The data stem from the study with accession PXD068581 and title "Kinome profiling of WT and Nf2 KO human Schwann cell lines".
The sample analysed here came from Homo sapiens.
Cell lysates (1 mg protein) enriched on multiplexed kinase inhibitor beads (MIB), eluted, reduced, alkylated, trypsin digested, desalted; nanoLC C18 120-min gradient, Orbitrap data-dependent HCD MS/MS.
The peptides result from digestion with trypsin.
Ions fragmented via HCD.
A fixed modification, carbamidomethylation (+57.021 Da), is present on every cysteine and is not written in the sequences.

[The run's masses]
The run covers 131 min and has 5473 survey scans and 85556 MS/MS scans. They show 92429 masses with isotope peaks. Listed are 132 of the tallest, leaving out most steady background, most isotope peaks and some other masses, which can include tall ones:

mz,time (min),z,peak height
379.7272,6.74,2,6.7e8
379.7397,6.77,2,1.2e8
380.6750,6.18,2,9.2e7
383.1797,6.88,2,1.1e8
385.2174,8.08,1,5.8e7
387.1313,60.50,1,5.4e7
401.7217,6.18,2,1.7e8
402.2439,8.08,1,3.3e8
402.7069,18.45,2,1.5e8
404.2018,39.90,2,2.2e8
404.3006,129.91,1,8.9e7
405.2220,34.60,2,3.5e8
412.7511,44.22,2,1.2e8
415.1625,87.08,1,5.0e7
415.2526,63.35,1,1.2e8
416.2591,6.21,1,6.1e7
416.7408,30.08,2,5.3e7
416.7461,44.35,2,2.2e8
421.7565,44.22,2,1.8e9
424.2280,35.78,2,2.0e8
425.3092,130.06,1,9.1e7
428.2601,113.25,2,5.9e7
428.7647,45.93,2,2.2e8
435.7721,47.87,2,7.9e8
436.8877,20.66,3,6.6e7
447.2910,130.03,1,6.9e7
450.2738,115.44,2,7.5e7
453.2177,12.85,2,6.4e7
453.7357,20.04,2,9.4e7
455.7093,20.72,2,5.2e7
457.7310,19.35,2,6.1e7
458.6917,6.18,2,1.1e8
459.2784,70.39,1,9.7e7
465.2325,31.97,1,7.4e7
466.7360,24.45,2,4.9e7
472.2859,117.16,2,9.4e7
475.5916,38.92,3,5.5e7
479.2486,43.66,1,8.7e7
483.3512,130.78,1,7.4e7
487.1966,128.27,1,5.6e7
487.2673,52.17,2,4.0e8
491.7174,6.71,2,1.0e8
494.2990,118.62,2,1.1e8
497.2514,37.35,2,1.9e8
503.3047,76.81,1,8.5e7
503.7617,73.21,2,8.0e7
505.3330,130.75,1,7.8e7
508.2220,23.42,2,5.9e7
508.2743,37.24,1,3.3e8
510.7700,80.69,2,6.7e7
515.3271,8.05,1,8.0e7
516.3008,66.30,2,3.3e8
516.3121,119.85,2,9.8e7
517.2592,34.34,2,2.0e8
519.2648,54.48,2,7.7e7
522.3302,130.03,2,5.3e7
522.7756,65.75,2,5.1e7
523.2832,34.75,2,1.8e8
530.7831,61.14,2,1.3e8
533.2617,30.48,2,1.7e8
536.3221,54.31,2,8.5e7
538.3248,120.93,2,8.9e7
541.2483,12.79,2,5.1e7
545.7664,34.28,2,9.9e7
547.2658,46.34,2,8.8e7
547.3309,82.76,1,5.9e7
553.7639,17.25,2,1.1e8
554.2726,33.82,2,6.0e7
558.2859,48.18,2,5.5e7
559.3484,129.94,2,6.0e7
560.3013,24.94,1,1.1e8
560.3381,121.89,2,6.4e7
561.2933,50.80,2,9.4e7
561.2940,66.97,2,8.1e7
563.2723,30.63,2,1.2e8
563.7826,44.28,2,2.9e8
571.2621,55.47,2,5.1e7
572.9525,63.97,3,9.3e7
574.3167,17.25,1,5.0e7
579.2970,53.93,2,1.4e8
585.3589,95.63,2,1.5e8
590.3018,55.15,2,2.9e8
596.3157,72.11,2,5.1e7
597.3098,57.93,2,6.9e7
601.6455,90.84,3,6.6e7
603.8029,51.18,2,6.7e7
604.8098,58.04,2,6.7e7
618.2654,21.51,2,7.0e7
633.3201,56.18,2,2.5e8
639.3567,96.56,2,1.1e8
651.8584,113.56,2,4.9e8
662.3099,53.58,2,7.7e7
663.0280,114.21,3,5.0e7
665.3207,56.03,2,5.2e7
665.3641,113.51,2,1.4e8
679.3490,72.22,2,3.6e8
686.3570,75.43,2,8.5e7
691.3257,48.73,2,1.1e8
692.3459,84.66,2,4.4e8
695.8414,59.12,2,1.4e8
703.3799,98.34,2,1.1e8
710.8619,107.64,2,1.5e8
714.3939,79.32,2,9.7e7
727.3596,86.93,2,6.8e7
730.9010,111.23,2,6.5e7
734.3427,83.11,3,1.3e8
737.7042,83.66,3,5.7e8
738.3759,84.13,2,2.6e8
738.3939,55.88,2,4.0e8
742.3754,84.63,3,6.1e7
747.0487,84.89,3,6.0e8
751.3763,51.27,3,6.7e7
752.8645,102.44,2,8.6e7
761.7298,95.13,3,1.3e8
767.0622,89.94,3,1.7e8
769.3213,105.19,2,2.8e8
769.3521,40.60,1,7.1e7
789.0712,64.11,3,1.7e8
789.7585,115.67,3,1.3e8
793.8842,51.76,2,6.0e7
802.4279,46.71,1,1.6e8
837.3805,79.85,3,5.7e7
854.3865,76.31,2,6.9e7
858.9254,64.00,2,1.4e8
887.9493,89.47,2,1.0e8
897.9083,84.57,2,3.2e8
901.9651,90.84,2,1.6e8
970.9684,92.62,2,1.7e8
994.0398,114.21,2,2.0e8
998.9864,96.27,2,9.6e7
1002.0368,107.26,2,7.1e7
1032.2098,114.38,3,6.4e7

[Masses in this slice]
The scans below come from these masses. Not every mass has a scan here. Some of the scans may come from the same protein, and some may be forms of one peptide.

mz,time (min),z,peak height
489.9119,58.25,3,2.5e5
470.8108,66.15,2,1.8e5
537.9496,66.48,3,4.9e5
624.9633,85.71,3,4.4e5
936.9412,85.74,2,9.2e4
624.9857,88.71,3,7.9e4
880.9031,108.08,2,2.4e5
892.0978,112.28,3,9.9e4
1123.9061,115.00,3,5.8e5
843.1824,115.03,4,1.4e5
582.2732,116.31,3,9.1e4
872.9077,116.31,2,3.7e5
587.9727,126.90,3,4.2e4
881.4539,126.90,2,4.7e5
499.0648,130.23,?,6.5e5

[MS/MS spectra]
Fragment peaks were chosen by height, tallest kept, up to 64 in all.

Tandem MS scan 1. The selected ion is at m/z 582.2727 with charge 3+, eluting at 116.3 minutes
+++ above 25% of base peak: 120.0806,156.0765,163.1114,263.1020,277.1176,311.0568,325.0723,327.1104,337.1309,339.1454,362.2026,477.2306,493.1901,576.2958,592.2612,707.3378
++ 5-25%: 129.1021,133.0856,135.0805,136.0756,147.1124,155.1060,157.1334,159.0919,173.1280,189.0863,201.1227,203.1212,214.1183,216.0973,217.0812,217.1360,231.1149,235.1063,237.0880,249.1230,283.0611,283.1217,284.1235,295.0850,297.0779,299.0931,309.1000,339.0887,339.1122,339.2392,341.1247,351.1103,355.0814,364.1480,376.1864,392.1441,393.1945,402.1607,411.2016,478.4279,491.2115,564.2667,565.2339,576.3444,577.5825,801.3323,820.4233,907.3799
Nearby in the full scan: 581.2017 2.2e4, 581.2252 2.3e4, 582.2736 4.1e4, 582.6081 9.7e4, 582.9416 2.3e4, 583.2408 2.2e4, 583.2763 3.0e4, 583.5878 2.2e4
Peak labels:
707.3378 → y6
120.0806 → imm F
576.2958 → y5
477.2306 → y4
493.1901 → b4
362.2026 → y3
592.2612 → b5
129.1021 → y1-H2O
217.0812 → b2
491.2115 → int DFEV
376.1864 → int FEV
820.4233 → y7
189.0863 → a2
364.1480 → b3
907.3799 → b8-H2O
564.2667 → a5
147.1124 → y1
392.1441 → int DFE
Peptide call: TDFEVFDALMVDSQK 0.99
Source protein: 5'-AMP-activated protein kinase subunit beta-1 (PRKAB1, Q9Y478)

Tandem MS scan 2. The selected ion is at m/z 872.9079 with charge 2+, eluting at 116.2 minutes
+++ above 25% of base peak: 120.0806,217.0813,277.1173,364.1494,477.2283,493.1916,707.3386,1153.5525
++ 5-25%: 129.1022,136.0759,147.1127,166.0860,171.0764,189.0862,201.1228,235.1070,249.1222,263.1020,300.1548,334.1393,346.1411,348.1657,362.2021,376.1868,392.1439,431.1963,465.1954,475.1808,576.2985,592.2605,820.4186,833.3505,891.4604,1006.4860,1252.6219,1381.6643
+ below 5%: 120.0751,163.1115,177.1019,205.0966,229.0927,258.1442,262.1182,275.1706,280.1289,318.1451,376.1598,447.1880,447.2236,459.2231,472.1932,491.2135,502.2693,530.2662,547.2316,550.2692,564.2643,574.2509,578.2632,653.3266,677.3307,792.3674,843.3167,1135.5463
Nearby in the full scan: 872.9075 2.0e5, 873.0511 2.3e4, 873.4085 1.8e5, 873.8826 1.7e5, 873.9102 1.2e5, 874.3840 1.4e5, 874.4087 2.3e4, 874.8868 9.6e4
Same neutral mass as scan 1, at another charge and at about the same time. The peaks in common include that scan's b4, b5, y1, y3, y4, y5, y6 and y7.
Peak labels:
120.0806 → imm F
1153.5525 → y10
277.1173 → int FE
217.0813 → b2
477.2283 → y4
493.1916 → b4
364.1494 → b3
707.3386 → y6
1006.4860 → y9
576.2985 → y5
891.4604 → y8
1252.6219 → y11
362.2021 → y3
820.4186 → y7
475.1808 → b4-H2O
376.1868 → int FEV
189.0862 → a2
249.1222 → int FE-CO
392.1439 → int DFE
235.1070 → int DF-CO
592.2605 → b5
1381.6643 → y12
431.1963 → int DALM
465.1954 → a4
147.1127 → y1
263.1020 → int DF
346.1411 → b3-H2O
300.1548 → int DAL
129.1022 → y1-H2O
334.1393 → int FDA
447.2236 → int FDAL
564.2643 → a5
258.1442 → y2-NH3
1135.5463 → y10-H2O
275.1706 → y2
459.2231 → y4-H2O
574.2509 → b5-H2O
491.2135 → int DFEV
Peptide call: TDFEVFDALMVDSQK 0.99
Source protein: 5'-AMP-activated protein kinase subunit beta-1 (PRKAB1, Q9Y478)

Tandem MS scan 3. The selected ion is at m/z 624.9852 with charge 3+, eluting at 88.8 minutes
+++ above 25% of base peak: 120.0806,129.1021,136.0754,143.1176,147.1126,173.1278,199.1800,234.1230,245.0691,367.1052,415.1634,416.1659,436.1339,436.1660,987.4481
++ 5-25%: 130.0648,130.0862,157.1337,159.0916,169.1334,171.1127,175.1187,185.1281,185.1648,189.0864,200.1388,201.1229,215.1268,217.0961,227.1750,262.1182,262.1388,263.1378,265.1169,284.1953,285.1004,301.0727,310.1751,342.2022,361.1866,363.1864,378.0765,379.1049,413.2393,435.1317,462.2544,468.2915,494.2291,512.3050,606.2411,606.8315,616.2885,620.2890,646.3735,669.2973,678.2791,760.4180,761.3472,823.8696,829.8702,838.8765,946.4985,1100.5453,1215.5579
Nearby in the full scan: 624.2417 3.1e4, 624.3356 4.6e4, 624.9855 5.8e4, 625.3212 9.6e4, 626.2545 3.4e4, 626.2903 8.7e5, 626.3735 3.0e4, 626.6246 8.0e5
Peak labels:
136.0754 → imm Y
120.0806 → imm F
234.1230 → a2
987.4481 → y8
129.1021 → y1-H2O
147.1126 → y1
262.1182 → b2
494.2291 → y8^2
361.1866 → b3
342.2022 → int ILD
413.2393 → int AILD
130.0862 → y1-NH3
310.1751 → y2
284.1953 → int VAI
1215.5579 → y10
678.2791 → int PEGEHQ
Peptide call: NFVAILDLPEGEHQYK 0.99
Source protein: 5'-AMP-activated protein kinase subunit beta-1 (PRKAB1, Q9Y478)

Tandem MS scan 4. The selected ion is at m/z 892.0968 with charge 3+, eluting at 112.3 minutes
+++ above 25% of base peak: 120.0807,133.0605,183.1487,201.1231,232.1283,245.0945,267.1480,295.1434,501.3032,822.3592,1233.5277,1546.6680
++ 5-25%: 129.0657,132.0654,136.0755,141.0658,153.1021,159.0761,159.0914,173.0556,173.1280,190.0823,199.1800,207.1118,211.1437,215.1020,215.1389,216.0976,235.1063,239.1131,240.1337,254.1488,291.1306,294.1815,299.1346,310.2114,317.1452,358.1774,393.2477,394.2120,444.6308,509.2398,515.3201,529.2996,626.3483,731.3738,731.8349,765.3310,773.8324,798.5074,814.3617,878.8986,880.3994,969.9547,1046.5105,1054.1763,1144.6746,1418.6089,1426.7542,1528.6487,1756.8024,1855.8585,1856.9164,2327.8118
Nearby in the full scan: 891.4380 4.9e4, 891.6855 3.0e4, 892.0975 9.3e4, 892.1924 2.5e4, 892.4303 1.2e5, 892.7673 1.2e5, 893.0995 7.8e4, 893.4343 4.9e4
Peak labels:
133.0605 → y1
120.0807 → imm F
295.1434 → b2
267.1480 → a2
822.3592 → b14^2
1546.6680 → b13
232.1283 → y2
183.1487 → int PI-CO
1233.5277 → b10
201.1231 → int VT
773.8324 → b13^2
211.1437 → int PI
216.0976 → int SQ
878.8986 → b15^2
173.1280 → int VT-CO
310.2114 → int PIV
159.0914 → imm W
626.3483 → int PIVTSQ
317.1452 → int TSQ
509.2398 → b4
215.1020 → y2-NH3
1855.8585 → b16
1756.8024 → b15
1528.6487 → b13-H2O
239.1131 → int TH
173.0556 → int DG
141.0658 → int GT-H2O
299.1346 → int TSQ-H2O
880.3994 → b7
969.9547 → b17-H2O^2
159.0761 → int GT
1046.5105 → y19-NH3^2
394.2120 → b3
Peptide call: FFVDGQWTHDPSEPIVTSQLGTVN 0.90
Source protein: 5'-AMP-activated protein kinase subunit beta-1 (PRKAB1, Q9Y478)

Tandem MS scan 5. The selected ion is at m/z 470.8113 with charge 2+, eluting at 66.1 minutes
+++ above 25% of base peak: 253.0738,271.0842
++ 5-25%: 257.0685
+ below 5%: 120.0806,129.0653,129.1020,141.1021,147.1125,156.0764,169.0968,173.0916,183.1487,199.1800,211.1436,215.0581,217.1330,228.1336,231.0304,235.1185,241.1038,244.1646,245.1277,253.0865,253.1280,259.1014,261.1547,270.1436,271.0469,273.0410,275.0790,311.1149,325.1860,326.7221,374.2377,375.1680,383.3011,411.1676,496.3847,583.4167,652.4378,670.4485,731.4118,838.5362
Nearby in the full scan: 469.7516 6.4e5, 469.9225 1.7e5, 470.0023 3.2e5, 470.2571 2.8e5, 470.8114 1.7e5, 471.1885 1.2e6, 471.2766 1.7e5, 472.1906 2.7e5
Peak labels:
129.1020 → y1-H2O
244.1646 → y4^2
199.1800 → a2
261.1547 → y2
147.1125 → y1
374.2377 → y3
Peptide call: LLQVILNK 0.60
Source protein: 5'-AMP-activated protein kinase subunit beta-1 (PRKAB1, Q9Y478) (or a close relative), if the peptide is right

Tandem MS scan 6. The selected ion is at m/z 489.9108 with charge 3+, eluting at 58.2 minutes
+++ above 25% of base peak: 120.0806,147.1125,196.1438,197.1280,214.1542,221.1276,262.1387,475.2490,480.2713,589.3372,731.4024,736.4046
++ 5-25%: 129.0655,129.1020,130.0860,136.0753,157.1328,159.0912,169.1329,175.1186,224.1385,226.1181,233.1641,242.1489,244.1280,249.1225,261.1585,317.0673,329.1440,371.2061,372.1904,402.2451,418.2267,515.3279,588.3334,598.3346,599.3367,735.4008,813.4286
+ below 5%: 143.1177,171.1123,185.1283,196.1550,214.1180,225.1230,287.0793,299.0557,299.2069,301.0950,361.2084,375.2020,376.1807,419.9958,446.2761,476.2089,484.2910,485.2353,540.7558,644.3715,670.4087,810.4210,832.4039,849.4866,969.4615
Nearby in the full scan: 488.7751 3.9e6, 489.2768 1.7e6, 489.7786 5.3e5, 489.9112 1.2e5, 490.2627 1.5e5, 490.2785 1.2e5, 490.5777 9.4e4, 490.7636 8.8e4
Peak labels:
475.2490 → y4
262.1387 → y2
147.1125 → y1
129.1020 → y1-H2O
130.0860 → y1-NH3
157.1328 → a2
371.2061 → b3
244.1280 → y2-H2O
159.0912 → imm W
329.1440 → int VND
485.2353 → y8^2
969.4615 → y8
376.1807 → y3
540.7558 → y9-NH3^2
185.1283 → b2
832.4039 → y7
Peptide call: LAWQHDLEVNDK 0.98
Source protein: 5'-AMP-activated protein kinase subunit beta-1 (PRKAB1, Q9Y478)

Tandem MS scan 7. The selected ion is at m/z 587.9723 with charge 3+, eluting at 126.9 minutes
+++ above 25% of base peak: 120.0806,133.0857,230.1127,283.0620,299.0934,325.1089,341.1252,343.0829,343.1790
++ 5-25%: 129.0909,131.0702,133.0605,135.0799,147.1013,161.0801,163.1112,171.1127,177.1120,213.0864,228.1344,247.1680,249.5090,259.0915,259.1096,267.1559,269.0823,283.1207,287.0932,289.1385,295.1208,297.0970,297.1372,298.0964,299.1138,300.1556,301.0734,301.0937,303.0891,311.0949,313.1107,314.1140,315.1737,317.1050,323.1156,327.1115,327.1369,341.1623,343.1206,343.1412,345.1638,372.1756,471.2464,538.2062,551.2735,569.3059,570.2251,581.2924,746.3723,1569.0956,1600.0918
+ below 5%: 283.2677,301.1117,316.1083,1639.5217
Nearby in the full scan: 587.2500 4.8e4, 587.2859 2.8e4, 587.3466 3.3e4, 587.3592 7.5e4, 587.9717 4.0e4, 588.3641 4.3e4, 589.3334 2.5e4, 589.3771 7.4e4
Peak labels:
230.1127 → y2
120.0806 → imm F
213.0864 → y2-NH3
259.0915 → b2
372.1756 → b3
300.1556 → int GLE
133.0605 → y1
746.3723 → b6
471.2464 → b4
581.2924 → b5-H2O
Peptide call: EEIVQFFQGLEIVPN 0.90
Source protein: Heterogeneous nuclear ribonucleoprotein H3 (HNRNPH3, P31942)

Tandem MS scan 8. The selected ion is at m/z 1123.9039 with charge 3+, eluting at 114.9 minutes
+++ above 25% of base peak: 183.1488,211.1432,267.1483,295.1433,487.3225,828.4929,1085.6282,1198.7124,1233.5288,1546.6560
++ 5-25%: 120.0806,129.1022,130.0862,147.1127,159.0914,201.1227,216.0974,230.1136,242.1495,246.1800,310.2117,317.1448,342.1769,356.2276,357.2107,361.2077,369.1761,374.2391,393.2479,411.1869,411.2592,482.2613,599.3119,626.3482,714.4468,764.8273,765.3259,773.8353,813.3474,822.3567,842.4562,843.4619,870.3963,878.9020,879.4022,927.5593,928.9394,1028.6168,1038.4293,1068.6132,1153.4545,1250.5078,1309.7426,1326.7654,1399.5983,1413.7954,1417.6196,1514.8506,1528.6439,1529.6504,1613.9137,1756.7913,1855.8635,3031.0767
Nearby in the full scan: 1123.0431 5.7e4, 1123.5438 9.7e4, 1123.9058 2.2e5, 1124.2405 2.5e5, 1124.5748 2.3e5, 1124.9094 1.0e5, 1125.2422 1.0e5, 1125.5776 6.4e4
Relative to scan 4, the neutral mass is about 695.42 Da heavier. The peaks in common include that scan's b2, b10, b13, b13^2, b14^2, b15, b15^2 and b16. Moved by the same mass: that scan's y1 to 828.4929 (y7 here), y2 to 927.5593 (y8 here).
Peak labels:
1085.6282 → y10
1546.6560 → b13
1233.5288 → b10
487.3225 → y4
295.1433 → b2
828.4929 → y7
1198.7124 → y11
183.1488 → int PI-CO
211.1432 → int PI
267.1483 → a2
120.0806 → imm F
374.2391 → y3
822.3567 → b14^2
246.1800 → y2
1514.8506 → y14
310.2117 → int PIV
147.1127 → y1
1413.7954 → y13
1028.6168 → y9
356.2276 → y3-H2O
357.2107 → y3-NH3
1756.7913 → b15
927.5593 → y8
242.1495 → int QL
765.3259 → b13-NH3^2
342.1769 → int NNI
879.4022 → b15^2 13C
216.0974 → int SQ
411.2592 → int PIVT
201.1227 → int VT
773.8353 → b13^2
130.0862 → y1-NH3
1855.8635 → b16
714.4468 → y6
878.9020 → b15^2
411.1869 → int PSEP
1529.6504 → b13-H2O 13C
1326.7654 → y12
1417.6196 → b12
317.1448 → int TSQ
1309.7426 → y12-NH3
1528.6439 → b13-H2O
626.3482 → int PIVTSQ
129.1022 → y1-H2O
764.8273 → b13-H2O^2
1068.6132 → y10-NH3
813.3474 → b14-H2O^2
159.0914 → imm W
1613.9137 → y15
1399.5983 → b12-H2O
870.3963 → b15-NH3^2
Peptide call: FFVDGQWTHDPSEPIVTSQLGTVNNIIQVK 0.99
Source protein: 5'-AMP-activated protein kinase subunit beta-1 (PRKAB1, Q9Y478)

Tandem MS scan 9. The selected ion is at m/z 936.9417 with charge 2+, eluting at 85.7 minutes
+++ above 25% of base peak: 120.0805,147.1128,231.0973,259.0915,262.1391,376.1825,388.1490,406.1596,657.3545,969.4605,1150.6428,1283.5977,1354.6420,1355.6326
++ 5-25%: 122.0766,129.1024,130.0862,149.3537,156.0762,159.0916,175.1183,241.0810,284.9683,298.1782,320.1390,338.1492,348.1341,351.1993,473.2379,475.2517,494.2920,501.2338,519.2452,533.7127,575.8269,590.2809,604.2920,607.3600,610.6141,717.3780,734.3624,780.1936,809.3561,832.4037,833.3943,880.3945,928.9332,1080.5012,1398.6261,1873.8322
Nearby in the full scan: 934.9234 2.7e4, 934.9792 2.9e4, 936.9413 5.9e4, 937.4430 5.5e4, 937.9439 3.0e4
Relative to scan 6, the neutral mass is about 405.16 Da heavier. Shared peaks include that scan's y1, y2, y3, y4, y7 and y8. Shifted by that mass: scan 6's b2 to 590.2809 (b5 here).
Peak labels:
259.0915 → b2
120.0805 → imm F
406.1596 → b3
376.1825 → y3
969.4605 → y8
1283.5977 → y10
388.1490 → b3-H2O
1354.6420 → y11
262.1391 → y2
147.1128 → y1
231.0973 → a2
130.0862 → y1-NH3
717.3780 → y6
129.1024 → y1-H2O
832.4037 → y7
604.2920 → y5
159.0916 → imm W
734.3624 → y12^2
1080.5012 → y9-NH3
475.2517 → y4
501.2338 → b4-H2O
1398.6261 → b11
590.2809 → b5
519.2452 → b4
241.0810 → b2-H2O
Peptide call: EEFLAWQHDLEVNDK 0.99
Source protein: 5'-AMP-activated protein kinase subunit beta-1 (PRKAB1, Q9Y478)

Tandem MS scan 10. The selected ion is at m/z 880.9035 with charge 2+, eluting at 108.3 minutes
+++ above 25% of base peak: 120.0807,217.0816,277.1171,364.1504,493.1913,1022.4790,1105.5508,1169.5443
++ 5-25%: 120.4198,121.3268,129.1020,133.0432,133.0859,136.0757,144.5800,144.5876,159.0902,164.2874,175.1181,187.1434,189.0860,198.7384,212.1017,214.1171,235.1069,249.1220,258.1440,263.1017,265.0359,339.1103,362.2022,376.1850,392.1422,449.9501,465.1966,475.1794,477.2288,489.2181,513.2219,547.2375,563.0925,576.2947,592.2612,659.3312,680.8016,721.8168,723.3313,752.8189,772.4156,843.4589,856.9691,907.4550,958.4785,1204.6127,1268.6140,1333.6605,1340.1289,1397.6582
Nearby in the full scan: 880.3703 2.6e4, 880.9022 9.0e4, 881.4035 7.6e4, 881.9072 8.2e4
Relative to scan 2, the neutral mass is about 15.99 Da heavier. Shared peaks include scan 2's b2, b3, b4, b5, y3, y4 and y5. Shifted by that mass: scan 2's y6 to 723.3313, y8 to 907.4550, y9 to 1022.4790, y10 to 1169.5443, y11 to 1268.6140.
Peak labels:
120.0807 → imm F
277.1171 → int FE
493.1913 → b4
1105.5508 → y10-CH4SO
364.1504 → b3
1169.5443 → y10
217.0816 → b2
1022.4790 → y9
723.3313 → y6
362.2022 → y3
477.2288 → y4
576.2947 → y5
659.3312 → y6-CH4SO
1204.6127 → y11-CH4SO
376.1850 → int FEV
392.1422 → int DFE
189.0860 → a2
958.4785 → y9-CH4SO
907.4550 → y8
1268.6140 → y11
465.1966 → a4
235.1069 → int DF-CO
249.1220 → int FE-CO
1397.6582 → y12
843.4589 → y8-CH4SO
129.1020 → y1-H2O
263.1017 → int DF
592.2612 → b5
1333.6605 → y12-CH4SO
258.1440 → y2-NH3
772.4156 → y7-CH4SO
475.1794 → b4-H2O
Peptide call: TDFEVFDALM(+15.99)VDSQK 0.99
Source protein: 5'-AMP-activated protein kinase subunit beta-1 (PRKAB1, Q9Y478)

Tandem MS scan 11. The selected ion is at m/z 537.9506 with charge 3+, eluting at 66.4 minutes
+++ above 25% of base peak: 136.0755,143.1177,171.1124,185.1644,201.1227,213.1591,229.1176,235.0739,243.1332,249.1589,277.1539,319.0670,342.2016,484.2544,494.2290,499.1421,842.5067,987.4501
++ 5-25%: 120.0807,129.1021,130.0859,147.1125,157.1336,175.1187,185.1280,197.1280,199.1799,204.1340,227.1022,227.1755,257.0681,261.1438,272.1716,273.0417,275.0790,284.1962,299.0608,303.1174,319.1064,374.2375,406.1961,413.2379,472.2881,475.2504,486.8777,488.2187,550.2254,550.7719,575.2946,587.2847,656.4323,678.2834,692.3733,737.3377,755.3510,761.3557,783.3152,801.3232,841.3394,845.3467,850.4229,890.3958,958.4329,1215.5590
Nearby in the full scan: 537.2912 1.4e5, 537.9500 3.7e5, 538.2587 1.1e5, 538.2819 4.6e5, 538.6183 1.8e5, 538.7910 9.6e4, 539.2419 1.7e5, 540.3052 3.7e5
Against scan 3, this peptide measures about 261.10 Da lighter. The peaks in common include scan 3's y1, y8, y8^2 and y10.
Peak labels:
987.4501 → y8
494.2290 → y8^2
143.1177 → a2
136.0755 → imm Y
171.1124 → b2
342.2016 → int ILD
761.3557 → y6
147.1125 → y1
129.1021 → y1-H2O
284.1962 → b3
678.2834 → int PEGEHQ
550.7719 → y9^2
130.0859 → y1-NH3
890.3958 → y7
1215.5590 → y10
413.2379 → int AILD
575.2946 → y4
550.2254 → int PEGEH
Peptide call: VAILDLPEGEHQYK 0.99
Source protein: 5'-AMP-activated protein kinase subunit beta-1 (PRKAB1, Q9Y478) (or a close relative)

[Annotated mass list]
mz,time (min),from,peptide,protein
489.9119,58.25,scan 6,LAWQHDLEVNDK,PRKAB1
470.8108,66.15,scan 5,LLQVILNK (uncertain),"PRKAB1 (or a close relative), if the peptide is right"
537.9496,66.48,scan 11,VAILDLPEGEHQYK,PRKAB1 (or a close relative)
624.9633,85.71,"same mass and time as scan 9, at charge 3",EEFLAWQHDLEVNDK,PRKAB1
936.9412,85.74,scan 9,EEFLAWQHDLEVNDK,PRKAB1
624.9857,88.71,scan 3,NFVAILDLPEGEHQYK,PRKAB1
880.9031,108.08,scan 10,TDFEVFDALM(+15.99)VDSQK,PRKAB1
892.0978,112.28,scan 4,FFVDGQWTHDPSEPIVTSQLGTVN,PRKAB1
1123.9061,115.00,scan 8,FFVDGQWTHDPSEPIVTSQLGTVNNIIQVK,PRKAB1
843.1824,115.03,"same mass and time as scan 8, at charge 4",FFVDGQWTHDPSEPIVTSQLGTVNNIIQVK,PRKAB1
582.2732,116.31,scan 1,TDFEVFDALMVDSQK,PRKAB1
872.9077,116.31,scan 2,TDFEVFDALMVDSQK,PRKAB1
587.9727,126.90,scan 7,EEIVQFFQGLEIVPN,HNRNPH3
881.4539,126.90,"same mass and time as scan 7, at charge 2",EEIVQFFQGLEIVPN,HNRNPH3
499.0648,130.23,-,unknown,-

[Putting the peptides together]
- Scans 1, 2, 3, 4, 6, 8, 9, 10 and 11: 7 peptides of 5'-AMP-activated protein kinase subunit beta-1 (PRKAB1, Q9Y478). These scans cover residues 58-72, 111-156 and 158-172 of its 270 residues. 1 of the peptides could also come from a close relative. Scan 5 may belong here too.